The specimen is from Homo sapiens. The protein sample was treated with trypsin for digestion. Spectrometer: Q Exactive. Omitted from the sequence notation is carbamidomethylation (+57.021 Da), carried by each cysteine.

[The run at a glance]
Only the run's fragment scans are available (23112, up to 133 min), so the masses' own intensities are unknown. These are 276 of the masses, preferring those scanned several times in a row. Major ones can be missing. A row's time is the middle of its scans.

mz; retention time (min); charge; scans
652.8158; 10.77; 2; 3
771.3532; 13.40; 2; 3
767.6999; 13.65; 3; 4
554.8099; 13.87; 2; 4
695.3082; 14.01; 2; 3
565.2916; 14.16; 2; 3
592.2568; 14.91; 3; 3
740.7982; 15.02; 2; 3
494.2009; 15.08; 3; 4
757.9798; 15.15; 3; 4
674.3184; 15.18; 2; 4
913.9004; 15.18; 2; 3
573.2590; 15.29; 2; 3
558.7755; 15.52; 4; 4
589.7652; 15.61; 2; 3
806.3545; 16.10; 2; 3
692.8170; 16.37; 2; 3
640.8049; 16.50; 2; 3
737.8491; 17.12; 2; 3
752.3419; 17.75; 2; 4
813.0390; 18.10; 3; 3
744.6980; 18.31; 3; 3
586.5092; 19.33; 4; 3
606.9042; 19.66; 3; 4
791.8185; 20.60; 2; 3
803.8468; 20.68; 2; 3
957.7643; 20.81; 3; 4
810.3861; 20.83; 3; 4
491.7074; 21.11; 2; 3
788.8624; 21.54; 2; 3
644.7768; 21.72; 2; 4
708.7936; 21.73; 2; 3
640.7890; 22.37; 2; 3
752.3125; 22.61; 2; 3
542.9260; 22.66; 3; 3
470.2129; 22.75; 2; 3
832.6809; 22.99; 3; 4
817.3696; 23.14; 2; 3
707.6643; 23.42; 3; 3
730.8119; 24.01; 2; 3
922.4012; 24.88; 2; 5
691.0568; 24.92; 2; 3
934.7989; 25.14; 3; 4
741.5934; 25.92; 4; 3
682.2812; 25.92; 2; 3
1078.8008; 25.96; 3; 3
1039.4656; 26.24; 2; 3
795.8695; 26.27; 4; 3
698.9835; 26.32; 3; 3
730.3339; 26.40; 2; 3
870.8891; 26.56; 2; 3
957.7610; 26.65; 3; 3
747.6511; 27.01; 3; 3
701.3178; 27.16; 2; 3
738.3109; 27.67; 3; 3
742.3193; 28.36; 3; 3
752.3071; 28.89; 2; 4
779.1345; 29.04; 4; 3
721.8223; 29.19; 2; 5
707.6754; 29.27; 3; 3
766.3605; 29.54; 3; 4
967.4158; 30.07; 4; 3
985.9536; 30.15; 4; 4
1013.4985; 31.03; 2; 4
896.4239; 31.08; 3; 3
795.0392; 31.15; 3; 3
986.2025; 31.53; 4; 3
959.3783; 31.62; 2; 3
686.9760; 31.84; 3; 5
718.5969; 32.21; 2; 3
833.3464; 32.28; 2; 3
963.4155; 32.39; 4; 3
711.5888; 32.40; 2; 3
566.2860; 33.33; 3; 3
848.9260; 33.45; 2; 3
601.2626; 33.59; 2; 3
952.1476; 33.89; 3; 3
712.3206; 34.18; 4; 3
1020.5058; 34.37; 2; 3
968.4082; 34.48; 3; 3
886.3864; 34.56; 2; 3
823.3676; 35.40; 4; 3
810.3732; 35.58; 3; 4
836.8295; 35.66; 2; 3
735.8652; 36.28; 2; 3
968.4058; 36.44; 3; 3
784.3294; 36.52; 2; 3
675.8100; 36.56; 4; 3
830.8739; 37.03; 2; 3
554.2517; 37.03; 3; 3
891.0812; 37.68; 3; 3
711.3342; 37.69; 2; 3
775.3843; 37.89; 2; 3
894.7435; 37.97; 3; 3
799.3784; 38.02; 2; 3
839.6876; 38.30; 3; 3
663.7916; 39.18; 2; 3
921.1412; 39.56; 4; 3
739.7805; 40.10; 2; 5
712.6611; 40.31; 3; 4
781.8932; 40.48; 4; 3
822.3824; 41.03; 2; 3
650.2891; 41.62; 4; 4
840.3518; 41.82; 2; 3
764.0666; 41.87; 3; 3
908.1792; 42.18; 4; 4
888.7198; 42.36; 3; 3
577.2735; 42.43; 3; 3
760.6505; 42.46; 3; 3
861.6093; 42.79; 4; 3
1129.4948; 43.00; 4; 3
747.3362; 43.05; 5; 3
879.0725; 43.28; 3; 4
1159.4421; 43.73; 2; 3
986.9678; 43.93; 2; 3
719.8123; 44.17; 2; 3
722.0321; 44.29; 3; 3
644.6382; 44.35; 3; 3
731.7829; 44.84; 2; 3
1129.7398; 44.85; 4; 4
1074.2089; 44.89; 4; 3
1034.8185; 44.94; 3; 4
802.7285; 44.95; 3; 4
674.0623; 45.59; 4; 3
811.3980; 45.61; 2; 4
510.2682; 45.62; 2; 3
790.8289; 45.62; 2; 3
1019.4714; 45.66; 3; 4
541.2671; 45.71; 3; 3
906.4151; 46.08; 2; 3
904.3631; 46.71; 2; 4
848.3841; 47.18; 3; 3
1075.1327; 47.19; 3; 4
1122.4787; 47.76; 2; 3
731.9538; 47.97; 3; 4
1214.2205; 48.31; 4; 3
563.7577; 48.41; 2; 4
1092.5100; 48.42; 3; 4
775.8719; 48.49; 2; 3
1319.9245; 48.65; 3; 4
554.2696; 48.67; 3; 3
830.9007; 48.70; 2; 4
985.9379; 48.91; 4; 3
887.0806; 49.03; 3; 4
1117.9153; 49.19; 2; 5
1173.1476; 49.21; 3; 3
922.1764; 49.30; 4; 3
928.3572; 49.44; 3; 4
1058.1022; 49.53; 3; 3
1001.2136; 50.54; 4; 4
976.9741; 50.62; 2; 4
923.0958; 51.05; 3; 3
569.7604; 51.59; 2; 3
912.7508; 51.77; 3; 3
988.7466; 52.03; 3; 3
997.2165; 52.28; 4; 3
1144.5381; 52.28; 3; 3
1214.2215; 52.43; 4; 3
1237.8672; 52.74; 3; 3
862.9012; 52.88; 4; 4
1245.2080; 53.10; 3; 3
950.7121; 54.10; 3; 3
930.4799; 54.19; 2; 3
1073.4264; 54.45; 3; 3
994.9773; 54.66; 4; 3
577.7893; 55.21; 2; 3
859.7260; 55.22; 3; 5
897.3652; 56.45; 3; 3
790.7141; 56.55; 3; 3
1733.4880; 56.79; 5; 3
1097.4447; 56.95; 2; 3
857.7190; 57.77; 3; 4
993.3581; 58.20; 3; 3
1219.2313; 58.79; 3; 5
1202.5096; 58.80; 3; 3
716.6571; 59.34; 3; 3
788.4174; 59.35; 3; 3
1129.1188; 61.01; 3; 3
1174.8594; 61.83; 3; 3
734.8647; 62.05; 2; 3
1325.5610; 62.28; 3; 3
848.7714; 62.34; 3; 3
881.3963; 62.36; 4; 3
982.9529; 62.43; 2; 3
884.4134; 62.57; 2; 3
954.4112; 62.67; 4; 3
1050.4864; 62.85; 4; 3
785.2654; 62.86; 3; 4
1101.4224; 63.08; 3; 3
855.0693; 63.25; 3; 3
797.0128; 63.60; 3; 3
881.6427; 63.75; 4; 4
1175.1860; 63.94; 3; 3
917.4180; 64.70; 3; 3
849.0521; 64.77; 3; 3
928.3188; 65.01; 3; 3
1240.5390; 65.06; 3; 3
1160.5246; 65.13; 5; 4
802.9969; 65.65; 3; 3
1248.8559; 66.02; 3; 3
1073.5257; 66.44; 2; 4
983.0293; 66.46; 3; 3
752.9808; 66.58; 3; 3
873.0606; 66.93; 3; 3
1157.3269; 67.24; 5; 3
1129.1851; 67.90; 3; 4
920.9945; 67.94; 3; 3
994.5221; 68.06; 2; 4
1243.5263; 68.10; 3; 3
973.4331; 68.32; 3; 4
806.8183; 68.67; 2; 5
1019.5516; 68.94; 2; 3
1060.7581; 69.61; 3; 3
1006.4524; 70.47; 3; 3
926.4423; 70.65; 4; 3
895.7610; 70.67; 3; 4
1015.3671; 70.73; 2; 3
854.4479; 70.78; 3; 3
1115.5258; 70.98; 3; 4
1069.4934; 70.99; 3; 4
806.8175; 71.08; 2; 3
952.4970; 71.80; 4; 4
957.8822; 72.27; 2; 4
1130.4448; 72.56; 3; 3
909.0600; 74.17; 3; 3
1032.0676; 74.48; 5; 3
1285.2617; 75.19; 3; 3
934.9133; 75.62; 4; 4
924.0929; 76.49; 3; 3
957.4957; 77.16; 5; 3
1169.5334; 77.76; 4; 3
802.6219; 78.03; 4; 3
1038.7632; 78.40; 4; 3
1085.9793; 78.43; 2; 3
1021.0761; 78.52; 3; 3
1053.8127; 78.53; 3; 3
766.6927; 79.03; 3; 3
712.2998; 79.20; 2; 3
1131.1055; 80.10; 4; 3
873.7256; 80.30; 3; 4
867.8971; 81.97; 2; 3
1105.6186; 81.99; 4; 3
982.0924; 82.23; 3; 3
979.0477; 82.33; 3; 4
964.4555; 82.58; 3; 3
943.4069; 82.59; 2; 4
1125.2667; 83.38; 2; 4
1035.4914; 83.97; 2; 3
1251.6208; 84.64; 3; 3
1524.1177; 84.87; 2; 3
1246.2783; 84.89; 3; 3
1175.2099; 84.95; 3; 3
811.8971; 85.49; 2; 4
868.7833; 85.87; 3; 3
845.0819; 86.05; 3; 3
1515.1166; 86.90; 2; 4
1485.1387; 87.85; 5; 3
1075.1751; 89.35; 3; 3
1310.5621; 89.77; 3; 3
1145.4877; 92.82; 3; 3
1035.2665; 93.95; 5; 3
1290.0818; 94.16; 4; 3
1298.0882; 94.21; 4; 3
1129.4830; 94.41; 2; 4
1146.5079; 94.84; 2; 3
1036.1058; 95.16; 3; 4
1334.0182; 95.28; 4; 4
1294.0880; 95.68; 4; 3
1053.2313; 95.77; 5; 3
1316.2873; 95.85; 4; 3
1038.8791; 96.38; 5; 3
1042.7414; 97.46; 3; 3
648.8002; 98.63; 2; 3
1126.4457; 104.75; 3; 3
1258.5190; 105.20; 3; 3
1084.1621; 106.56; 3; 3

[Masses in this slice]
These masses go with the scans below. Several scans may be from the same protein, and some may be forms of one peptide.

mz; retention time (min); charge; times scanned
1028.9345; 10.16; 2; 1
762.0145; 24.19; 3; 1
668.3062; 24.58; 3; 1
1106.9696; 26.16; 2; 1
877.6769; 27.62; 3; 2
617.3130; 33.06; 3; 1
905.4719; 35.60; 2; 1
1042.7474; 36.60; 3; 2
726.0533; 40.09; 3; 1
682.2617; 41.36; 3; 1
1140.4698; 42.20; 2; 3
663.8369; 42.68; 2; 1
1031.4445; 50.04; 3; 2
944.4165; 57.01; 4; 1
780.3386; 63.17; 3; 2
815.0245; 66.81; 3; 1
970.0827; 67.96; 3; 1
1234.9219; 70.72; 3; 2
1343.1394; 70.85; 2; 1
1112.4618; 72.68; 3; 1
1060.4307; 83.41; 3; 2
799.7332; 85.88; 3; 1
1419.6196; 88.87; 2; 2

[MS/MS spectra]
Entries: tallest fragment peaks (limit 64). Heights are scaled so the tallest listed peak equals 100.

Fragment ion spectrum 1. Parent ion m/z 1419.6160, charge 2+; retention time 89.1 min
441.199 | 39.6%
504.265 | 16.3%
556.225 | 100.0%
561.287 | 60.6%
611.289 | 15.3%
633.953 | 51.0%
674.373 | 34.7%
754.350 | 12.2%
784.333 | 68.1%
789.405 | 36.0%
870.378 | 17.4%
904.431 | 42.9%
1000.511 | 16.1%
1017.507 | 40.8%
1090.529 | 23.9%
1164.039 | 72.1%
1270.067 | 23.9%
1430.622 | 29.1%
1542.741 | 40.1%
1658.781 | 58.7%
ID: DGELPVEDDIDLS(ph)DVELDDLGKDEL 90%
Protein: Protein disulfide-isomerase A6 (PDIA6, Q15084)
Labelled peaks:
441.199 | 39.6% PVED internal
504.265 | 16.3% y4
556.225 | 100.0% PVEDD internal
561.287 | 60.6% y5
611.289 | 15.3% unknown
633.953 | 51.0% unknown
674.373 | 34.7% y6
754.350 | 12.2% unknown
784.333 | 68.1% unknown
789.405 | 36.0% y7
870.378 | 17.4% unknown
904.431 | 42.9% y8
1000.511 | 16.1% unknown
1017.507 | 40.8% y9
1090.529 | 23.9% unknown
1164.039 | 72.1% unknown
1270.067 | 23.9% unknown
1430.622 | 29.1% unknown
1542.741 | 40.1% y14-H3PO4
1658.781 | 58.7% unknown

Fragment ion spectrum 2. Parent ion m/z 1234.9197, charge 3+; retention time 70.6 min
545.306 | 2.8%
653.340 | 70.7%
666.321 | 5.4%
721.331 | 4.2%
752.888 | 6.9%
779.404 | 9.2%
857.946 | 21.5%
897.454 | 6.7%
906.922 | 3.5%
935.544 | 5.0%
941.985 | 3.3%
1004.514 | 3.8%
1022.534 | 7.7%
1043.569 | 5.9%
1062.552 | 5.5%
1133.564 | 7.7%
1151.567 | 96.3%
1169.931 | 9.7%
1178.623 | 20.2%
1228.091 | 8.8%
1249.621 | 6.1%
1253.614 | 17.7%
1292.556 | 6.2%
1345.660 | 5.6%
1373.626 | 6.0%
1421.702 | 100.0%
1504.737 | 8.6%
ID: ESQLAHIKDEPPPLS(ph)PAPLT(ph)PATPSSLDPFFSR 90%
Protein: E3 ubiquitin-protein ligase HUWE1 (HUWE1, Q7Z6Z7)
Labelled peaks:
545.306 | 2.8% unknown
653.340 | 70.7% y5
666.321 | 5.4% b6
721.331 | 4.2% unknown
752.888 | 6.9% unknown
779.404 | 9.2% b7
857.946 | 21.5% y16-H3PO4++
897.454 | 6.7% unknown
906.922 | 3.5% y16++
935.544 | 5.0% unknown
941.985 | 3.3% y18-H3PO4++
1004.514 | 3.8% b9-H2O
1022.534 | 7.7% b9
1043.569 | 5.9% unknown
1062.552 | 5.5% unknown
1133.564 | 7.7% b10-H2O
1151.567 | 96.3% b10
1169.931 | 9.7% unknown
1178.623 | 20.2% unknown
1228.091 | 8.8% unknown
1249.621 | 6.1% unknown
1253.614 | 17.7% y11
1292.556 | 6.2% unknown
1345.660 | 5.6% b12
1373.626 | 6.0% unknown
1421.702 | 100.0% y13
1504.737 | 8.6% y14-H3PO4

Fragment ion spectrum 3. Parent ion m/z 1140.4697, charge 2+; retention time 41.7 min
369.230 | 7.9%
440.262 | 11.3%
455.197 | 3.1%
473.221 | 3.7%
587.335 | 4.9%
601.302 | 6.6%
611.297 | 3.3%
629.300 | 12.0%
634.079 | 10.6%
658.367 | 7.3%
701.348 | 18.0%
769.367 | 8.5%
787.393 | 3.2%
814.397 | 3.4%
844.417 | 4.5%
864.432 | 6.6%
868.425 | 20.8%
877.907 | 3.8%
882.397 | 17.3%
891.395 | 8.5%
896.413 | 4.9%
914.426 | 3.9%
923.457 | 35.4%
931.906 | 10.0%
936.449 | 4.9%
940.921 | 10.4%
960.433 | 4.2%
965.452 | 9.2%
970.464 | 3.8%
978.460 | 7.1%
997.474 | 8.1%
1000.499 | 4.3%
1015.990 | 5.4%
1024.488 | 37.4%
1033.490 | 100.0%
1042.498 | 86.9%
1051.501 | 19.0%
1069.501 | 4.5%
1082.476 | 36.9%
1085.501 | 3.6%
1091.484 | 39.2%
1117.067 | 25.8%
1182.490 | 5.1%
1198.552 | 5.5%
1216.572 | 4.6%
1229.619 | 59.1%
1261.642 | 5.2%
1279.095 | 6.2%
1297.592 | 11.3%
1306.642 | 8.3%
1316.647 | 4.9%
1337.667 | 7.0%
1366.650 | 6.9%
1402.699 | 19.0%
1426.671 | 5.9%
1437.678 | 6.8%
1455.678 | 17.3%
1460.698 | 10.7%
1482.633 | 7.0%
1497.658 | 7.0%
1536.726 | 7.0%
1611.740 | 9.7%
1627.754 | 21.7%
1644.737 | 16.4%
ID: HTFSGVAS(ph)VESSS(ph)GEAFHVGK 55%; alternatively HTFSGVAS(ph)VESS(ph)SGEAFHVGK 20%; alternatively HTFSGVAS(ph)VES(ph)SSGEAFHVGK 10%; alternatively HTFSGVASVES(ph)SS(ph)GEAFHVGK 5%
The peaks do not settle the modification site.
Protein: Alpha-2-HS-glycoprotein (AHSG, P12763, Bos taurus), a common contaminant
Labelled peaks under the best match:
369.230 | 7.9% unknown
440.262 | 11.3% y4
455.197 | 3.1% b4-H2O
473.221 | 3.7% b4
587.335 | 4.9% y5
601.302 | 6.6% unknown
611.297 | 3.3% b6-H2O
629.300 | 12.0% b6
634.079 | 10.6% unknown
658.367 | 7.3% y6
701.348 | 18.0% unknown
769.367 | 8.5% b8-H3PO4
787.393 | 3.2% unknown
814.397 | 3.4% unknown
844.417 | 4.5% y8
864.432 | 6.6% unknown
868.425 | 20.8% b9-H3PO4
877.907 | 3.8% unknown
882.397 | 17.3% unknown
891.395 | 8.5% unknown
896.413 | 4.9% unknown
914.426 | 3.9% unknown
923.457 | 35.4% unknown
931.906 | 10.0% unknown
936.449 | 4.9% unknown
940.921 | 10.4% unknown
960.433 | 4.2% unknown
965.452 | 9.2% unknown
970.464 | 3.8% unknown
978.460 | 7.1% unknown
997.474 | 8.1% b10-H3PO4
1000.499 | 4.3% y10-H3PO4
1015.990 | 5.4% unknown
1024.488 | 37.4% unknown
1033.490 | 100.0% unknown
1042.498 | 86.9% unknown
1051.501 | 19.0% unknown
1069.501 | 4.5% unknown
1082.476 | 36.9% unknown
1085.501 | 3.6% unknown
1091.484 | 39.2% p-H3PO4++
1117.067 | 25.8% unknown
1182.490 | 5.1% b11
1198.552 | 5.5% unknown
1216.572 | 4.6% y12-H3PO4
1229.619 | 59.1% unknown
1261.642 | 5.2% unknown
1279.095 | 6.2% unknown
1297.592 | 11.3% unknown
1306.642 | 8.3% unknown
1316.647 | 4.9% unknown
1337.667 | 7.0% unknown
1366.650 | 6.9% unknown
1402.699 | 19.0% unknown
1426.671 | 5.9% unknown
1437.678 | 6.8% unknown
1455.678 | 17.3% unknown
1460.698 | 10.7% unknown
1482.633 | 7.0% y14-H3PO4
1497.658 | 7.0% unknown
1536.726 | 7.0% unknown
1611.740 | 9.7% unknown
1627.754 | 21.7% unknown
1644.737 | 16.4% unknown

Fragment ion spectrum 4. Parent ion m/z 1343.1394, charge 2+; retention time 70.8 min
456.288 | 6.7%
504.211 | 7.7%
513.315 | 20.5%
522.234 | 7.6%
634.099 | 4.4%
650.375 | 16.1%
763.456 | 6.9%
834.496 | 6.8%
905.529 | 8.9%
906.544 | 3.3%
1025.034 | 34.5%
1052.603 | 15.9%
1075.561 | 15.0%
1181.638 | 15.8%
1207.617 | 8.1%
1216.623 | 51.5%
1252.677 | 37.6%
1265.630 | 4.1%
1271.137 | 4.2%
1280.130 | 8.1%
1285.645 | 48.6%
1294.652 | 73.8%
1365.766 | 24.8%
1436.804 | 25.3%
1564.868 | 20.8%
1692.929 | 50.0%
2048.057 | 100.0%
ID: SS(ph)PGQTPEEGAQALAEFAALHGPALR 60%; alternatively SSPGQT(ph)PEEGAQALAEFAALHGPALR 25%; alternatively S(ph)SPGQTPEEGAQALAEFAALHGPALR 10%
The peaks do not settle the modification site.
Protein: Tubulin--tyrosine ligase-like protein 12 (TTLL12, Q14166)
Labelled peaks under the best match:
456.288 | 6.7% y4
504.211 | 7.7% unknown
513.315 | 20.5% y5
522.234 | 7.6% unknown
634.099 | 4.4% unknown
650.375 | 16.1% y6
763.456 | 6.9% y7
834.496 | 6.8% y8
905.529 | 8.9% y9
906.544 | 3.3% unknown
1025.034 | 34.5% unknown
1052.603 | 15.9% y10
1075.561 | 15.0% unknown
1181.638 | 15.8% y11
1207.617 | 8.1% y24-NH3++
1216.623 | 51.5% unknown
1252.677 | 37.6% y12
1265.630 | 4.1% unknown
1271.137 | 4.2% unknown
1280.130 | 8.1% unknown
1285.645 | 48.6% unknown
1294.652 | 73.8% unknown
1365.766 | 24.8% y13
1436.804 | 25.3% y14
1564.868 | 20.8% y15
1692.929 | 50.0% y17
2048.057 | 100.0% y20

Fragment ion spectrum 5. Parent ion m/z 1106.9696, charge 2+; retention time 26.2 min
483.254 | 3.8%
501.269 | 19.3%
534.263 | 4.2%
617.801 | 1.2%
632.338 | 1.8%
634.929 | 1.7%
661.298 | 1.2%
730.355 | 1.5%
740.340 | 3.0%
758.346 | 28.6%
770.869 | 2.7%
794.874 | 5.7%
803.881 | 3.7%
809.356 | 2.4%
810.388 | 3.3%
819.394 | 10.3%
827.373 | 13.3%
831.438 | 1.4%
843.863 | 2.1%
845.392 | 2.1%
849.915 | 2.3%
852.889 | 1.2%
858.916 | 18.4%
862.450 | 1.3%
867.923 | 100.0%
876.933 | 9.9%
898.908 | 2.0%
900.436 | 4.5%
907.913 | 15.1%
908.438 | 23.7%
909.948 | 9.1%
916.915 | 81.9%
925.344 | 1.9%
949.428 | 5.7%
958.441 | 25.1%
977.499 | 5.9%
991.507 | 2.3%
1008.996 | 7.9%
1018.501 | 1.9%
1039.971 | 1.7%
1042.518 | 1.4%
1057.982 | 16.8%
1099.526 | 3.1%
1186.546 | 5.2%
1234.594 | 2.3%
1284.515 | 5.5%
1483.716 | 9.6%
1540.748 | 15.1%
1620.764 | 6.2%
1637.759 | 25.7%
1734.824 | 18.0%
ID: AQT(ph)PPGPSLSGSKS(ph)PCPQEK 95%
Protein: Serine/arginine repetitive matrix protein 2 (SRRM2, Q9UQ35)
Labelled peaks:
483.254 | 3.8% y4-H2O
501.269 | 19.3% y4
534.263 | 4.2% b6-H3PO4
617.801 | 1.2% unknown
632.338 | 1.8% unknown
634.929 | 1.7% unknown
661.298 | 1.2% y5
730.355 | 1.5% unknown
740.340 | 3.0% y6-H2O
758.346 | 28.6% y6
770.869 | 2.7% y15-H3PO4++
794.874 | 5.7% unknown
803.881 | 3.7% unknown
809.356 | 2.4% unknown
810.388 | 3.3% unknown
819.394 | 10.3% y16-H3PO4++
827.373 | 13.3% y7-H3PO4
831.438 | 1.4% b9-H3PO4
843.863 | 2.1% unknown
845.392 | 2.1% unknown
849.915 | 2.3% unknown
852.889 | 1.2% unknown
858.916 | 18.4% unknown
862.450 | 1.3% unknown
867.923 | 100.0% y17-H3PO4++
876.933 | 9.9% unknown
898.908 | 2.0% unknown
900.436 | 4.5% unknown
907.913 | 15.1% y17-H2O++
908.438 | 23.7% unknown
909.948 | 9.1% unknown
916.915 | 81.9% y17++
925.344 | 1.9% y7
949.428 | 5.7% unknown
958.441 | 25.1% y18-H3PO4++
977.499 | 5.9% unknown
991.507 | 2.3% unknown
1008.996 | 7.9% unknown
1018.501 | 1.9% unknown
1039.971 | 1.7% unknown
1042.518 | 1.4% y9-H3PO4
1057.982 | 16.8% p-H3PO4++
1099.526 | 3.1% y10-H3PO4
1186.546 | 5.2% y11-H3PO4
1234.594 | 2.3% unknown
1284.515 | 5.5% y11
1483.716 | 9.6% y14-H3PO4
1540.748 | 15.1% y15-H3PO4
1620.764 | 6.2% unknown
1637.759 | 25.7% unknown
1734.824 | 18.0% y17-H3PO4

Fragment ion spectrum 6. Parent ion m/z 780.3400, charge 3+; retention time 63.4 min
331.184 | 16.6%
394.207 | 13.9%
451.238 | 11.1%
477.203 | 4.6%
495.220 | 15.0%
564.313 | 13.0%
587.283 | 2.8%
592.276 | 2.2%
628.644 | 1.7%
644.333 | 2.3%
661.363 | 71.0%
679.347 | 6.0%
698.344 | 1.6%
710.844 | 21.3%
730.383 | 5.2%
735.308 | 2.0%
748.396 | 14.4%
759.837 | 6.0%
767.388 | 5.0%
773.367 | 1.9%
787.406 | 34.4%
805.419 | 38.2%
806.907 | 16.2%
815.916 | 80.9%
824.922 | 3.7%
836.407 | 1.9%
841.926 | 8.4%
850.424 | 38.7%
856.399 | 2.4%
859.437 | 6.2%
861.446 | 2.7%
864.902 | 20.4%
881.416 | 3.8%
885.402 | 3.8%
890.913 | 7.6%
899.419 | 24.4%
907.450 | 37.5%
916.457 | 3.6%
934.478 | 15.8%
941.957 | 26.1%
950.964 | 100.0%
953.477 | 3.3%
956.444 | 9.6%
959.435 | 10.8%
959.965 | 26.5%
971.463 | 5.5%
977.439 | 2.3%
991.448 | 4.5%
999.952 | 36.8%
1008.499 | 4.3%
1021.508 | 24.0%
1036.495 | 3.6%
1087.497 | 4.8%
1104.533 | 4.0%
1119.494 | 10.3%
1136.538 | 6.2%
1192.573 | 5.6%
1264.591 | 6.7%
ID: ELSNS(ph)PLRENS(ph)FGSPLEFR 65%; alternatively ELS(ph)NSPLRENS(ph)FGSPLEFR 15%; alternatively ELSNS(ph)PLRENSFGS(ph)PLEFR 15%
The peaks do not settle the modification site.
Protein: Serine/arginine repetitive matrix protein 2 (SRRM2, Q9UQ35)
Labelled peaks under the best match:
331.184 | 16.6% y5++
394.207 | 13.9% y7-H2O++
451.238 | 11.1% unknown
477.203 | 4.6% unknown
495.220 | 15.0% unknown
564.313 | 13.0% y4
587.283 | 2.8% unknown
592.276 | 2.2% unknown
628.644 | 1.7% unknown
644.333 | 2.3% y5-NH3
661.363 | 71.0% y5
679.347 | 6.0% unknown
698.344 | 1.6% unknown
710.844 | 21.3% y12-H3PO4++
730.383 | 5.2% y6-H2O
735.308 | 2.0% unknown
748.396 | 14.4% y6
759.837 | 6.0% y12++
767.388 | 5.0% y13-H3PO4++
773.367 | 1.9% unknown
787.406 | 34.4% y7-H2O
805.419 | 38.2% y7
806.907 | 16.2% unknown
815.916 | 80.9% y14-H3PO4++
824.922 | 3.7% unknown
836.407 | 1.9% unknown
841.926 | 8.4% unknown
850.424 | 38.7% unknown
856.399 | 2.4% y14-NH3++
859.437 | 6.2% unknown
861.446 | 2.7% unknown
864.902 | 20.4% y14++
881.416 | 3.8% unknown
885.402 | 3.8% unknown
890.913 | 7.6% unknown
899.419 | 24.4% y15-H3PO4++
907.450 | 37.5% unknown
916.457 | 3.6% unknown
934.478 | 15.8% y8-H2O
941.957 | 26.1% unknown
950.964 | 100.0% unknown
953.477 | 3.3% unknown
956.444 | 9.6% y16-H3PO4++
959.435 | 10.8% b8-H2O
959.965 | 26.5% unknown
971.463 | 5.5% unknown
977.439 | 2.3% b8
991.448 | 4.5% unknown
999.952 | 36.8% y17-H3PO4++
1008.499 | 4.3% b9-H3PO4
1021.508 | 24.0% y9-H3PO4
1036.495 | 3.6% unknown
1087.497 | 4.8% unknown
1104.533 | 4.0% unknown
1119.494 | 10.3% y9
1136.538 | 6.2% unknown
1192.573 | 5.6% unknown
1264.591 | 6.7% y11-H3PO4

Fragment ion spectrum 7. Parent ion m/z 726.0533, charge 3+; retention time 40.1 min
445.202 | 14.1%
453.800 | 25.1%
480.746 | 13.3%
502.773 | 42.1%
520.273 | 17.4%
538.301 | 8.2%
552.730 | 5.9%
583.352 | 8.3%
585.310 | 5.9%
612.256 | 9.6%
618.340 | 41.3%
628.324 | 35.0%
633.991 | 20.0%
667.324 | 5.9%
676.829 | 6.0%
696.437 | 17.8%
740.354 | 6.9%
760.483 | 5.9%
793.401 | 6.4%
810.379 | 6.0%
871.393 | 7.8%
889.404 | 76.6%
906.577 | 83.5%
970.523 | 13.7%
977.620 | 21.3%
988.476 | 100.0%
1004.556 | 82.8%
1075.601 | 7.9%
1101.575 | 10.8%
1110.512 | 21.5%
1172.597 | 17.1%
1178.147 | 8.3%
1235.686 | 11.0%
ID: FTKPQDGDVIAPLIT(ph)PQKK 90%
Protein: Deoxynucleoside triphosphate triphosphohydrolase SAMHD1 (SAMHD1, Q9Y3Z3)
Labelled peaks:
445.202 | 14.1% b8++
453.800 | 25.1% y8-H3PO4++
480.746 | 13.3% unknown
502.773 | 42.1% y8++
520.273 | 17.4% unknown
538.301 | 8.2% y9++
552.730 | 5.9% unknown
583.352 | 8.3% y5-H3PO4
585.310 | 5.9% b5-NH3
612.256 | 9.6% unknown
618.340 | 41.3% unknown
628.324 | 35.0% unknown
633.991 | 20.0% unknown
667.324 | 5.9% unknown
676.829 | 6.0% unknown
696.437 | 17.8% y6-H3PO4
740.354 | 6.9% unknown
760.483 | 5.9% unknown
793.401 | 6.4% unknown
810.379 | 6.0% unknown
871.393 | 7.8% b8-H2O
889.404 | 76.6% b8
906.577 | 83.5% y8-H3PO4
970.523 | 13.7% unknown
977.620 | 21.3% y9-H3PO4
988.476 | 100.0% b9
1004.556 | 82.8% y8
1075.601 | 7.9% y9
1101.575 | 10.8% b10
1110.512 | 21.5% unknown
1172.597 | 17.1% b11
1178.147 | 8.3% unknown
1235.686 | 11.0% unknown

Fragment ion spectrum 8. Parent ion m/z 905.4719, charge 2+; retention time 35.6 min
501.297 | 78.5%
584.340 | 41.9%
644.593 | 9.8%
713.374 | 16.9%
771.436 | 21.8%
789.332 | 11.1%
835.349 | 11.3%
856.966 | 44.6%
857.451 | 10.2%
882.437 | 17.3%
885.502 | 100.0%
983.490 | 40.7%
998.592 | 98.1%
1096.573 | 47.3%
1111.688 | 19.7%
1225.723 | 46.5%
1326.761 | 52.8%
ID: GISQTNLITTVT(ph)PEKK 98%
Protein: Isoform 2 of Band 4.1-like protein 3 (EPB41L3, Q9Y2J2-2) (or a close relative)
Labelled peaks:
501.297 | 78.5% y4
584.340 | 41.9% y5-H3PO4
644.593 | 9.8% unknown
713.374 | 16.9% unknown
771.436 | 21.8% y14-H3PO4++
789.332 | 11.1% unknown
835.349 | 11.3% unknown
856.966 | 44.6% unknown
857.451 | 10.2% unknown
882.437 | 17.3% y7
885.502 | 100.0% y8-H3PO4
983.490 | 40.7% y8
998.592 | 98.1% y9-H3PO4
1096.573 | 47.3% y9
1111.688 | 19.7% y10-H3PO4
1225.723 | 46.5% y11-H3PO4
1326.761 | 52.8% y12-H3PO4

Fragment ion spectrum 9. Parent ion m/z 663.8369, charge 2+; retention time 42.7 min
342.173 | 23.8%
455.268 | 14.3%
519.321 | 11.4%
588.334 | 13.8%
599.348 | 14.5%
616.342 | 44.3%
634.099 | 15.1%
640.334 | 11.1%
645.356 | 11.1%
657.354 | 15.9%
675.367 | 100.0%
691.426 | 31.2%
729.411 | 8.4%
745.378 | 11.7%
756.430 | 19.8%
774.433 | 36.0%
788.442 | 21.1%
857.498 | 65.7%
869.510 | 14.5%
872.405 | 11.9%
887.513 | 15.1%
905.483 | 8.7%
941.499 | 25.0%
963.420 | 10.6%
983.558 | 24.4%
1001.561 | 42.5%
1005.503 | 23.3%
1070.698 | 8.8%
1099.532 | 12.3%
ID: NLNLVSS(ph)TASIK 45%; alternatively NLNLVS(ph)STASIK 20%; alternatively NLNLVSSTAS(ph)IK 20%; alternatively NLNLVSST(ph)ASIK 10%
The peaks do not settle the modification site.
Protein: Rho GTPase-activating protein 35 (ARHGAP35, Q9NRY4)
Labelled peaks under the best match:
342.173 | 23.8% b3
455.268 | 14.3% b4
519.321 | 11.4% y5
588.334 | 13.8% y6-H3PO4
599.348 | 14.5% unknown
616.342 | 44.3% unknown
634.099 | 15.1% unknown
640.334 | 11.1% unknown
645.356 | 11.1% unknown
657.354 | 15.9% unknown
675.367 | 100.0% y7-H3PO4
691.426 | 31.2% unknown
729.411 | 8.4% unknown
745.378 | 11.7% unknown
756.430 | 19.8% unknown
774.433 | 36.0% y8-H3PO4
788.442 | 21.1% unknown
857.498 | 65.7% unknown
869.510 | 14.5% unknown
872.405 | 11.9% y8
887.513 | 15.1% y9-H3PO4
905.483 | 8.7% unknown
941.499 | 25.0% unknown
963.420 | 10.6% b9-NH3
983.558 | 24.4% unknown
1001.561 | 42.5% y10-H3PO4
1005.503 | 23.3% unknown
1070.698 | 8.8% unknown
1099.532 | 12.3% y10

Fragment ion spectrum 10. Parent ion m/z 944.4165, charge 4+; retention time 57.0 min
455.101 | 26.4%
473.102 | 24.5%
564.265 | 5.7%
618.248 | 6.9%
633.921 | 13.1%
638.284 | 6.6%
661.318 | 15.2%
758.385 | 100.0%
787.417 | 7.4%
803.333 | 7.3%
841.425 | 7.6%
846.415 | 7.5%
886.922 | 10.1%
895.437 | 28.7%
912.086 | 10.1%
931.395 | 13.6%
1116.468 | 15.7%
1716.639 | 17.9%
ID: GQPGNAYDGAGQPSAAYLSMSQGAVANANST(ph)PPPYER 50%; alternatively something unlisted 50%
Protein: RNA-binding protein 14 (RBM14, Q96PK6), if the peptide is right
Labelled peaks:
455.101 | 26.4% unknown
473.102 | 24.5% unknown
564.265 | 5.7% unknown
618.248 | 6.9% PGNAYD internal
633.921 | 13.1% unknown
638.284 | 6.6% unknown
661.318 | 15.2% unknown
758.385 | 100.0% y6
787.417 | 7.4% unknown
803.333 | 7.3% b8
841.425 | 7.6% y7-H3PO4
846.415 | 7.5% unknown
886.922 | 10.1% unknown
895.437 | 28.7% unknown
912.086 | 10.1% unknown
931.395 | 13.6% b10
1116.468 | 15.7% b12
1716.639 | 17.9% unknown

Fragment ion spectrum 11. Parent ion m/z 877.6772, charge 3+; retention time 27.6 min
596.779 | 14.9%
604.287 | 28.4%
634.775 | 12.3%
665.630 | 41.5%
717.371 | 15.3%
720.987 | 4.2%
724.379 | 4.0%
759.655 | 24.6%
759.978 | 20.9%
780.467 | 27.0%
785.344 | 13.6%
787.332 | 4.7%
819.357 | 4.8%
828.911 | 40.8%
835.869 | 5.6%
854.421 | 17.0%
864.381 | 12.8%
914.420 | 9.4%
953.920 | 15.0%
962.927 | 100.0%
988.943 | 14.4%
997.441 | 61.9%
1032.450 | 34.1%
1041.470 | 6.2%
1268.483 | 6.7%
ID: SST(ph)PSS(ph)PTGTSSSDSGGHHIGWGER 30%; alternatively SS(ph)TPSS(ph)PTGTSSSDSGGHHIGWGER 15%; alternatively S(ph)STPSS(ph)PTGTSSSDSGGHHIGWGER 15%; alternatively SSTPS(ph)S(ph)PTGTSSSDSGGHHIGWGER 10%; alternatively something unlisted 30%
The peaks do not settle the modification site.
Protein: Phosphorylase b kinase regulatory subunit alpha, liver isoform (PHKA2, P46019), if the peptide is right
Labelled peaks under the best match:
596.779 | 14.9% y11++
604.287 | 28.4% y5
634.775 | 12.3% unknown
665.630 | 41.5% unknown
717.371 | 15.3% y6
720.987 | 4.2% unknown
724.379 | 4.0% unknown
759.655 | 24.6% unknown
759.978 | 20.9% unknown
780.467 | 27.0% unknown
785.344 | 13.6% unknown
787.332 | 4.7% unknown
819.357 | 4.8% unknown
828.911 | 40.8% unknown
835.869 | 5.6% unknown
854.421 | 17.0% y7
864.381 | 12.8% unknown
914.420 | 9.4% y18++
953.920 | 15.0% y19-H2O++
962.927 | 100.0% y19++
988.943 | 14.4% unknown
997.441 | 61.9% y20-H3PO4++
1032.450 | 34.1% unknown
1041.470 | 6.2% unknown
1268.483 | 6.7% unknown

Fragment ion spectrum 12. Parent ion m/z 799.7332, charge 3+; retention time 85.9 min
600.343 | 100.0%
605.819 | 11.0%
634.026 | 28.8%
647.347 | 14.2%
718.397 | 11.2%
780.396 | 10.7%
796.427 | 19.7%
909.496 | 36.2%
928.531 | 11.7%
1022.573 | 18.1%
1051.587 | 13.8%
ID: LLGPSAAADILQLS(ph)S(ph)SLPLQSR 25%; alternatively LLGPSAAADILQLS(ph)SS(ph)LPLQSR 20%; alternatively LLGPSAAADILQLSS(ph)S(ph)LPLQSR 10%; alternatively something unlisted 45%
The peaks do not settle the modification site.
Protein: E3 ubiquitin-protein ligase HUWE1 (HUWE1, Q7Z6Z7), if the peptide is right
Labelled peaks under the best match:
600.343 | 100.0% y5
605.819 | 11.0% unknown
634.026 | 28.8% unknown
647.347 | 14.2% unknown
718.397 | 11.2% unknown
780.396 | 10.7% unknown
796.427 | 19.7% b9
909.496 | 36.2% b10
928.531 | 11.7% unknown
1022.573 | 18.1% b11
1051.587 | 13.8% unknown

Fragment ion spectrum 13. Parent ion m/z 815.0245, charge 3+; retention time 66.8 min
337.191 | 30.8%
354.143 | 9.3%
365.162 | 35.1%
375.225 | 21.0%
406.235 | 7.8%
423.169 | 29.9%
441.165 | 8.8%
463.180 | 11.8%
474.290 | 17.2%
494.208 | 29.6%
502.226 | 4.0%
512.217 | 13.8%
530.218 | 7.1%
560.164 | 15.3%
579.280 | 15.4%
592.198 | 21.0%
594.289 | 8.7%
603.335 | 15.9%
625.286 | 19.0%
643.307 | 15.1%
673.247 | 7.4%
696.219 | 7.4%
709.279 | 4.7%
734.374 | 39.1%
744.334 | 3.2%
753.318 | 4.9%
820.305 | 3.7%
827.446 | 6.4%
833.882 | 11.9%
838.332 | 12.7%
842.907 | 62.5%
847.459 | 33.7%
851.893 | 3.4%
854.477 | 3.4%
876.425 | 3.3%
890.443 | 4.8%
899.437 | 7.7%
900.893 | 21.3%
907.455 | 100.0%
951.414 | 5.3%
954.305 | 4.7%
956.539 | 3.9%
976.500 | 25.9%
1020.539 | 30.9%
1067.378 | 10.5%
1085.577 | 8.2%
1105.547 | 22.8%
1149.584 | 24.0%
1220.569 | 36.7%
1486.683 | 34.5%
ID: EQNSALPTS(ph)SQDEELMEVVEK 55%; alternatively EQNSALPT(ph)SSQDEELMEVVEK 25%; alternatively EQNSALPTSS(ph)QDEELMEVVEK 15%
The peaks do not settle the modification site.
Protein: Serine/arginine repetitive matrix protein 2 (SRRM2, Q9UQ35)
Labelled peaks under the best match:
337.191 | 30.8% unknown
354.143 | 9.3% b3-H2O
365.162 | 35.1% unknown
375.225 | 21.0% y3
406.235 | 7.8% unknown
423.169 | 29.9% unknown
441.165 | 8.8% b4-H2O
463.180 | 11.8% unknown
474.290 | 17.2% y4
494.208 | 29.6% unknown
502.226 | 4.0% a5
512.217 | 13.8% b5-H2O
530.218 | 7.1% b5
560.164 | 15.3% unknown
579.280 | 15.4% unknown
592.198 | 21.0% unknown
594.289 | 8.7% unknown
603.335 | 15.9% y5
625.286 | 19.0% b6-H2O
643.307 | 15.1% b6
673.247 | 7.4% unknown
696.219 | 7.4% PTS(ph)SQD internal
709.279 | 4.7% unknown
734.374 | 39.1% y6
744.334 | 3.2% unknown
753.318 | 4.9% unknown
820.305 | 3.7% unknown
827.446 | 6.4% unknown
833.882 | 11.9% unknown
838.332 | 12.7% unknown
842.907 | 62.5% unknown
847.459 | 33.7% y7
851.893 | 3.4% y15-H3PO4++
854.477 | 3.4% unknown
876.425 | 3.3% unknown
890.443 | 4.8% unknown
899.437 | 7.7% unknown
900.893 | 21.3% y15++
907.455 | 100.0% unknown
951.414 | 5.3% unknown
954.305 | 4.7% unknown
956.539 | 3.9% unknown
976.500 | 25.9% y8
1020.539 | 30.9% unknown
1067.378 | 10.5% unknown
1085.577 | 8.2% unknown
1105.547 | 22.8% y9
1149.584 | 24.0% unknown
1220.569 | 36.7% y10
1486.683 | 34.5% unknown

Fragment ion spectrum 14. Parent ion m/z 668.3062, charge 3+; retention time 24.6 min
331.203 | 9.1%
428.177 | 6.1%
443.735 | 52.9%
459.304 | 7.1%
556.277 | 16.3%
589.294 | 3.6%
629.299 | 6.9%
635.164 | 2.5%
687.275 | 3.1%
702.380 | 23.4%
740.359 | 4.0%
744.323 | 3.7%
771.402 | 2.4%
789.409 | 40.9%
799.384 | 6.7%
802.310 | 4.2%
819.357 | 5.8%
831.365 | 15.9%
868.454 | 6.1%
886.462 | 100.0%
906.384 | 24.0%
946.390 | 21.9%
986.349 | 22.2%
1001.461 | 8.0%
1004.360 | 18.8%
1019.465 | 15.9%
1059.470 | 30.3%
ID: KYS(ph)EVDDSLPSGGEKPSK 90%
Protein: CTD small phosphatase-like protein 2 (CTDSPL2, Q05D32)
Labelled peaks:
331.203 | 9.1% unknown
428.177 | 6.1% PSGGE internal
443.735 | 52.9% y9++
459.304 | 7.1% unknown
556.277 | 16.3% PSGGEK internal
589.294 | 3.6% b5-H3PO4
629.299 | 6.9% unknown
635.164 | 2.5% unknown
687.275 | 3.1% b5
702.380 | 23.4% y7
740.359 | 4.0% unknown
744.323 | 3.7% unknown
771.402 | 2.4% y8-H2O
789.409 | 40.9% y8
799.384 | 6.7% unknown
802.310 | 4.2% unknown
819.357 | 5.8% b7-H3PO4
831.365 | 15.9% unknown
868.454 | 6.1% y9-H2O
886.462 | 100.0% y9
906.384 | 24.0% b8-H3PO4
946.390 | 21.9% unknown
986.349 | 22.2% b8-H2O
1001.461 | 8.0% unknown
1004.360 | 18.8% b8
1019.465 | 15.9% b9-H3PO4
1059.470 | 30.3% unknown

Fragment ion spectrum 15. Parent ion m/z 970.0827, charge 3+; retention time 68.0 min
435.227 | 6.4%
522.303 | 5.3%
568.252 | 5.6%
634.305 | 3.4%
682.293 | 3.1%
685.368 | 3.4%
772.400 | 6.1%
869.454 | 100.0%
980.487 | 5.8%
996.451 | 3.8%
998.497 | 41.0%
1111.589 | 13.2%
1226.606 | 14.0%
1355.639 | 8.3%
ID: AGS(ph)PLCNSNLQDSEEDIEPSYSLFR 75%; alternatively AGSPLCNS(ph)NLQDSEEDIEPSYSLFR 10%; alternatively AGSPLCNSNLQDS(ph)EEDIEPSYSLFR 5%
The peaks do not settle the modification site.
Protein: Rho GTPase-activating protein 35 (ARHGAP35, Q9NRY4)
Labelled peaks under the best match:
435.227 | 6.4% y7++
522.303 | 5.3% y4
568.252 | 5.6% b6-H3PO4
634.305 | 3.4% unknown
682.293 | 3.1% b7-H3PO4
685.368 | 3.4% y5
772.400 | 6.1% y6
869.454 | 100.0% y7
980.487 | 5.8% y8-H2O
996.451 | 3.8% b10-H3PO4
998.497 | 41.0% y8
1111.589 | 13.2% y9
1226.606 | 14.0% y10
1355.639 | 8.3% y11

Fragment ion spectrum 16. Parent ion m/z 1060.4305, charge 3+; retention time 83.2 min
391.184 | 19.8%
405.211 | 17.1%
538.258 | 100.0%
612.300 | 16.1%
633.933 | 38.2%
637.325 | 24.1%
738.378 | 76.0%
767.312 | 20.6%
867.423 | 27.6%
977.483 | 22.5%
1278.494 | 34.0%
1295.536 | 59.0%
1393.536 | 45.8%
ID: YGLLANT(ph)EDPTEMASLDS(ph)DEETVFESR 20%; alternatively YGLLANTEDPT(ph)EMASLDS(ph)DEETVFESR 20%; alternatively YGLLANTEDPTEMAS(ph)LDS(ph)DEETVFESR 15%; alternatively something unlisted 45%
The peaks do not settle the modification site.
Protein: Protein FAM174C (FAM174C, Q9BVV8), if the peptide is right
Labelled peaks under the best match:
391.184 | 19.8% unknown
405.211 | 17.1% unknown
538.258 | 100.0% y4
612.300 | 16.1% unknown
633.933 | 38.2% unknown
637.325 | 24.1% y5
738.378 | 76.0% y6
767.312 | 20.6% unknown
867.423 | 27.6% y7
977.483 | 22.5% unknown
1278.494 | 34.0% y10
1295.536 | 59.0% y11-H3PO4
1393.536 | 45.8% y11

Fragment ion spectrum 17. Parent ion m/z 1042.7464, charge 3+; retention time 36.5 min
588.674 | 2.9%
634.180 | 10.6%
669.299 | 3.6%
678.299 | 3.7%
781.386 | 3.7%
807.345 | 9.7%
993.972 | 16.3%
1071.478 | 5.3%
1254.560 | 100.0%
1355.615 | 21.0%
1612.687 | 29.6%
ID: no peptide assigned

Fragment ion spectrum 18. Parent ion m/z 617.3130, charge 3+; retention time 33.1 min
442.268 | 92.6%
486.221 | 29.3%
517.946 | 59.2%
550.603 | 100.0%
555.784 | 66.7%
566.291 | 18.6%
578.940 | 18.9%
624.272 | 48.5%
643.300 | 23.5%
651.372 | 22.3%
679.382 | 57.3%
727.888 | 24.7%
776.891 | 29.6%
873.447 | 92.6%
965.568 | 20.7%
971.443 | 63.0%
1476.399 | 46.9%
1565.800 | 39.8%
ID: LSPPVASGGIPHQS(ph)PPTK 60%; alternatively something unlisted 40%
Protein: Msx2-interacting protein (SPEN, Q96T58), if the peptide is right
Labelled peaks:
442.268 | 92.6% y4
486.221 | 29.3% y8++
517.946 | 59.2% unknown
550.603 | 100.0% unknown
555.784 | 66.7% unknown
566.291 | 18.6% unknown
578.940 | 18.9% unknown
624.272 | 48.5% unknown
643.300 | 23.5% y12++
651.372 | 22.3% unknown
679.382 | 57.3% unknown
727.888 | 24.7% y15-H3PO4++
776.891 | 29.6% y15++
873.447 | 92.6% y8-H3PO4
965.568 | 20.7% unknown
971.443 | 63.0% y8
1476.399 | 46.9% unknown
1565.800 | 39.8% unknown

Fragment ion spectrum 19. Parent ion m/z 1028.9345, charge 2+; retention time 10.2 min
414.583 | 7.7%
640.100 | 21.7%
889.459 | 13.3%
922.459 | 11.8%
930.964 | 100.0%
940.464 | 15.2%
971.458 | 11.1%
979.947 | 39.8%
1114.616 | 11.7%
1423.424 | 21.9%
ID: HASSS(ph)PES(ph)PKPAPAPGSHR 25%; alternatively HAS(ph)SSPES(ph)PKPAPAPGSHR 10%; alternatively HASS(ph)SPES(ph)PKPAPAPGSHR 10%; alternatively HASS(ph)S(ph)PESPKPAPAPGSHR 5%; alternatively something unlisted 50%
The peaks do not settle the modification site.
Protein: Serine/arginine repetitive matrix protein 2 (SRRM2, Q9UQ35), if the peptide is right
Labelled peaks under the best match:
414.583 | 7.7% unknown
640.100 | 21.7% unknown
889.459 | 13.3% y9
922.459 | 11.8% unknown
930.964 | 100.0% unknown
940.464 | 15.2% unknown
971.458 | 11.1% unknown
979.947 | 39.8% p-H3PO4++
1114.616 | 11.7% y11
1423.424 | 21.9% unknown

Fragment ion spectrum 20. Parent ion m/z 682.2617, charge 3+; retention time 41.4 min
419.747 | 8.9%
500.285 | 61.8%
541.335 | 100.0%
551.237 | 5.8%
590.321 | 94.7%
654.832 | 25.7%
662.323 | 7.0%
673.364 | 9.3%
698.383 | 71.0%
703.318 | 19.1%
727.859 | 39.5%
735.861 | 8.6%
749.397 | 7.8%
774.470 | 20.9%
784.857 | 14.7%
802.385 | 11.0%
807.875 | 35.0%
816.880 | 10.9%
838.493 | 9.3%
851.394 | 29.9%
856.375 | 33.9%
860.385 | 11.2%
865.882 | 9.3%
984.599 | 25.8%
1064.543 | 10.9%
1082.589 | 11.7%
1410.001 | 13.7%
ID: M(ox)SCFS(ph)RPSMS(ph)PTPLDR 25%; alternatively M(ox)SCFSRPS(ph)MS(ph)PTPLDR 20%; alternatively M(ox)S(ph)CFSRPSMS(ph)PTPLDR 5%; alternatively something unlisted 50%
The peaks do not settle the modification site.
Protein: Serine/arginine repetitive matrix protein 2 (SRRM2, Q9UQ35), if the peptide is right
Labelled peaks under the best match:
419.747 | 8.9% unknown
500.285 | 61.8% y4
541.335 | 100.0% unknown
551.237 | 5.8% unknown
590.321 | 94.7% unknown
654.832 | 25.7% unknown
662.323 | 7.0% unknown
673.364 | 9.3% unknown
698.383 | 71.0% y6
703.318 | 19.1% y12-H3PO4++
727.859 | 39.5% unknown
735.861 | 8.6% unknown
749.397 | 7.8% unknown
774.470 | 20.9% unknown
784.857 | 14.7% unknown
802.385 | 11.0% unknown
807.875 | 35.0% unknown
816.880 | 10.9% unknown
838.493 | 9.3% unknown
851.394 | 29.9% unknown
856.375 | 33.9% unknown
860.385 | 11.2% unknown
865.882 | 9.3% unknown
984.599 | 25.8% unknown
1064.543 | 10.9% unknown
1082.589 | 11.7% unknown
1410.001 | 13.7% unknown

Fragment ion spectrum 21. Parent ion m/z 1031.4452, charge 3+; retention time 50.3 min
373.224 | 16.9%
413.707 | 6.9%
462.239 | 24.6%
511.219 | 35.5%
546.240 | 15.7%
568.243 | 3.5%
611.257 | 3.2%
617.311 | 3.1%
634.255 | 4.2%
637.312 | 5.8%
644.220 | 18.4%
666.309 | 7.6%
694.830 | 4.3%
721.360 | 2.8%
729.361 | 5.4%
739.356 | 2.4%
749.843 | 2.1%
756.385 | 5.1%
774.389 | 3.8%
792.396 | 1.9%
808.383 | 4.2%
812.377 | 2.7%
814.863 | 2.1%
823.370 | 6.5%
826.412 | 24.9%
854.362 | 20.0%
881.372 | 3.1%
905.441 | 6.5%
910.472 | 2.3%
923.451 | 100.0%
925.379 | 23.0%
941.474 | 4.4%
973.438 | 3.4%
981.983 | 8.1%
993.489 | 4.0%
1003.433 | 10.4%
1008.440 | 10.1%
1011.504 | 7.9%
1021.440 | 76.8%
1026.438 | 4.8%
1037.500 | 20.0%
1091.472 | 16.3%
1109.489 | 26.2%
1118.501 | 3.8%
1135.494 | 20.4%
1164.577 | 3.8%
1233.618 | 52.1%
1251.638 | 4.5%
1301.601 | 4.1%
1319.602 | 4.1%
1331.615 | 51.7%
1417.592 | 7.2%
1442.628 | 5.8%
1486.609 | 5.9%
ID: HGGS(ph)PQPLATT(ph)PLSQEPVNPPSEAS(ph)PTR 70%; alternatively HGGS(ph)PQPLAT(ph)TPLSQEPVNPPSEAS(ph)PTR 10%; alternatively something unlisted 20%
The peaks do not settle the modification site.
Protein: Serine/arginine repetitive matrix protein 2 (SRRM2, Q9UQ35), if the peptide is right
Labelled peaks under the best match:
373.224 | 16.9% y3
413.707 | 6.9% y8-H3PO4++
462.239 | 24.6% y9-H3PO4++
511.219 | 35.5% y9++
546.240 | 15.7% b6-H3PO4
568.243 | 3.5% y10++
611.257 | 3.2% y5
617.311 | 3.1% y12-H3PO4++
634.255 | 4.2% unknown
637.312 | 5.8% unknown
644.220 | 18.4% b6
666.309 | 7.6% y12++
694.830 | 4.3% unknown
721.360 | 2.8% unknown
729.361 | 5.4% y7-H3PO4
739.356 | 2.4% unknown
749.843 | 2.1% unknown
756.385 | 5.1% b8-H3PO4
774.389 | 3.8% unknown
792.396 | 1.9% unknown
808.383 | 4.2% unknown
812.377 | 2.7% unknown
814.863 | 2.1% unknown
823.370 | 6.5% unknown
826.412 | 24.9% y8-H3PO4
854.362 | 20.0% b8
881.372 | 3.1% b16++
905.441 | 6.5% unknown
910.472 | 2.3% unknown
923.451 | 100.0% y9-H3PO4
925.379 | 23.0% b9
941.474 | 4.4% unknown
973.438 | 3.4% unknown
981.983 | 8.1% unknown
993.489 | 4.0% unknown
1003.433 | 10.4% y9-H2O
1008.440 | 10.1% b10-H2O
1011.504 | 7.9% unknown
1021.440 | 76.8% y9
1026.438 | 4.8% b10
1037.500 | 20.0% y10-H3PO4
1091.472 | 16.3% unknown
1109.489 | 26.2% b11-H3PO4
1118.501 | 3.8% unknown
1135.494 | 20.4% y10
1164.577 | 3.8% unknown
1233.618 | 52.1% y12-H3PO4
1251.638 | 4.5% unknown
1301.601 | 4.1% unknown
1319.602 | 4.1% b13-H3PO4
1331.615 | 51.7% y12
1417.592 | 7.2% b13
1442.628 | 5.8% y13-H2O
1486.609 | 5.9% b14-H2O

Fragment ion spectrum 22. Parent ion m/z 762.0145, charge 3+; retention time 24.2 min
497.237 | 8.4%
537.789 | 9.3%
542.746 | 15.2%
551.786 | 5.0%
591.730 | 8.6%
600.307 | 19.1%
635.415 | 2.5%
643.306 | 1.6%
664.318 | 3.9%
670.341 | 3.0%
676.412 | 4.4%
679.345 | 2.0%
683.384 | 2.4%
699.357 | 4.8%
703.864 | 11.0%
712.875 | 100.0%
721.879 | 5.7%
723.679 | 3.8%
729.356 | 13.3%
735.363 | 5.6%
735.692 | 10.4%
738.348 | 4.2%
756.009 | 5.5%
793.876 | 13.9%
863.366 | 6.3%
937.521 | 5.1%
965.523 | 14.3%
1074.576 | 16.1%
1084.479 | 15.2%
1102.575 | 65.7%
ID: GNLELRPGGAHPGTCS(ph)PSRPGS 55%; alternatively something unlisted 45%
Protein: CDK5 regulatory subunit-associated protein 2 (CDK5RAP2, Q96SN8), if the peptide is right
Labelled peaks:
497.237 | 8.4% unknown
537.789 | 9.3% unknown
542.746 | 15.2% y11-H3PO4++
551.786 | 5.0% b11++
591.730 | 8.6% y11++
600.307 | 19.1% y6
635.415 | 2.5% unknown
643.306 | 1.6% unknown
664.318 | 3.9% unknown
670.341 | 3.0% b14-H2O++
676.412 | 4.4% unknown
679.345 | 2.0% b14++
683.384 | 2.4% b6
699.357 | 4.8% unknown
703.864 | 11.0% unknown
712.875 | 100.0% unknown
721.879 | 5.7% unknown
723.679 | 3.8% unknown
729.356 | 13.3% p-H3PO4+++
735.363 | 5.6% unknown
735.692 | 10.4% unknown
738.348 | 4.2% unknown
756.009 | 5.5% p-H2O+++
793.876 | 13.9% b16-H3PO4++
863.366 | 6.3% unknown
937.521 | 5.1% a10
965.523 | 14.3% b10
1074.576 | 16.1% a11
1084.479 | 15.2% y11-H3PO4
1102.575 | 65.7% b11

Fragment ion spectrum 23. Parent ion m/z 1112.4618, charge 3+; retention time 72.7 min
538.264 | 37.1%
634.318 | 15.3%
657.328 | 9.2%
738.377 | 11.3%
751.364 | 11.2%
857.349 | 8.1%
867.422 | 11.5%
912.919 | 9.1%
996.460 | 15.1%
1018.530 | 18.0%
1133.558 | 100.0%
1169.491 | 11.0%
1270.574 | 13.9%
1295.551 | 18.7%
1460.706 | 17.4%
ID: RYGLLANTEDPTEMAS(ph)LDS(ph)DEETVFESR 75%; alternatively RYGLLANTEDPT(ph)EMASLDS(ph)DEETVFESR 10%; alternatively something unlisted 15%
The peaks do not settle the modification site.
Protein: Protein FAM174C (FAM174C, Q9BVV8)
Labelled peaks under the best match:
538.264 | 37.1% y4
634.318 | 15.3% unknown
657.328 | 9.2% b12-H2O++
738.377 | 11.3% y6
751.364 | 11.2% unknown
857.349 | 8.1% unknown
867.422 | 11.5% y7
912.919 | 9.1% unknown
996.460 | 15.1% y8
1018.530 | 18.0% b9
1133.558 | 100.0% b10
1169.491 | 11.0% unknown
1270.574 | 13.9% unknown
1295.551 | 18.7% y11-H3PO4
1460.706 | 17.4% b13

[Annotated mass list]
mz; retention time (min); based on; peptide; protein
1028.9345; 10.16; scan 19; HASSS(ph)PES(ph)PKPAPAPGSHR (only a guess); SRRM2, if the peptide is right
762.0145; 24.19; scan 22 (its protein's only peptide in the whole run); GNLELRPGGAHPGTCS(ph)PSRPGS (uncertain); CDK5RAP2, if the peptide is right (rests on one peptide)
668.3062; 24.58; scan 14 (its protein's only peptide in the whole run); KYS(ph)EVDDSLPSGGEKPSK; CTDSPL2 (rests on one peptide)
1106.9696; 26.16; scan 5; AQT(ph)PPGPSLSGSKS(ph)PCPQEK; SRRM2
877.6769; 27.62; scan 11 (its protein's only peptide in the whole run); SST(ph)PSS(ph)PTGTSSSDSGGHHIGWGER (only a guess); PHKA2, if the peptide is right (rests on one peptide)
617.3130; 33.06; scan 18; LSPPVASGGIPHQS(ph)PPTK (uncertain); SPEN, if the peptide is right
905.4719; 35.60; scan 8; GISQTNLITTVT(ph)PEKK; EPB41L3 (or a close relative)
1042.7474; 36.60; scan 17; unlabelled; -
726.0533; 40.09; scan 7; FTKPQDGDVIAPLIT(ph)PQKK; SAMHD1
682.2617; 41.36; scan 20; M(ox)SCFS(ph)RPSMS(ph)PTPLDR (only a guess); SRRM2, if the peptide is right
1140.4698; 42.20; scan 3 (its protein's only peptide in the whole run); HTFSGVAS(ph)VESSS(ph)GEAFHVGK (site uncertain); AHSG of Bos taurus, a contaminant (rests on one peptide)
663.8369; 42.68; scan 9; NLNLVSS(ph)TASIK (site uncertain); ARHGAP35
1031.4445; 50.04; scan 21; HGGS(ph)PQPLATT(ph)PLSQEPVNPPSEAS(ph)PTR (uncertain); SRRM2, if the peptide is right
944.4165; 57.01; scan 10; GQPGNAYDGAGQPSAAYLSMSQGAVANANST(ph)PPPYER (uncertain); RBM14, if the peptide is right
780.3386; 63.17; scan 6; ELSNS(ph)PLRENS(ph)FGSPLEFR (site uncertain); SRRM2
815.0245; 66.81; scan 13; EQNSALPTS(ph)SQDEELMEVVEK (site uncertain); SRRM2
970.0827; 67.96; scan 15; AGS(ph)PLCNSNLQDSEEDIEPSYSLFR (site uncertain); ARHGAP35
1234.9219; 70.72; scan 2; ESQLAHIKDEPPPLS(ph)PAPLT(ph)PATPSSLDPFFSR; HUWE1
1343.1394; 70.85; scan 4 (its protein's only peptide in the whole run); SS(ph)PGQTPEEGAQALAEFAALHGPALR (site uncertain); TTLL12 (rests on one peptide)
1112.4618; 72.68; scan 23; RYGLLANTEDPTEMAS(ph)LDS(ph)DEETVFESR (site uncertain); FAM174C
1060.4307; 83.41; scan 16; YGLLANT(ph)EDPTEMASLDS(ph)DEETVFESR (only a guess); FAM174C, if the peptide is right
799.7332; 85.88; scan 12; LLGPSAAADILQLS(ph)S(ph)SLPLQSR (only a guess); HUWE1, if the peptide is right
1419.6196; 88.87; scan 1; DGELPVEDDIDLS(ph)DVELDDLGKDEL; PDIA6

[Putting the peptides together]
- Scans 5, 6 and 13: 3 peptides of Serine/arginine repetitive matrix protein 2 (SRRM2, Q9UQ35). These scans cover residues 1001-1020, 1224-1244 and 1316-1334 of its 2752 residues. Scans 19, 20 and 21 may belong here too.
- Scans 9 and 15: 2 peptides of Rho GTPase-activating protein 35 (ARHGAP35, Q9NRY4). These scans cover residues 764-775 and 973-997 of its 1499 residues.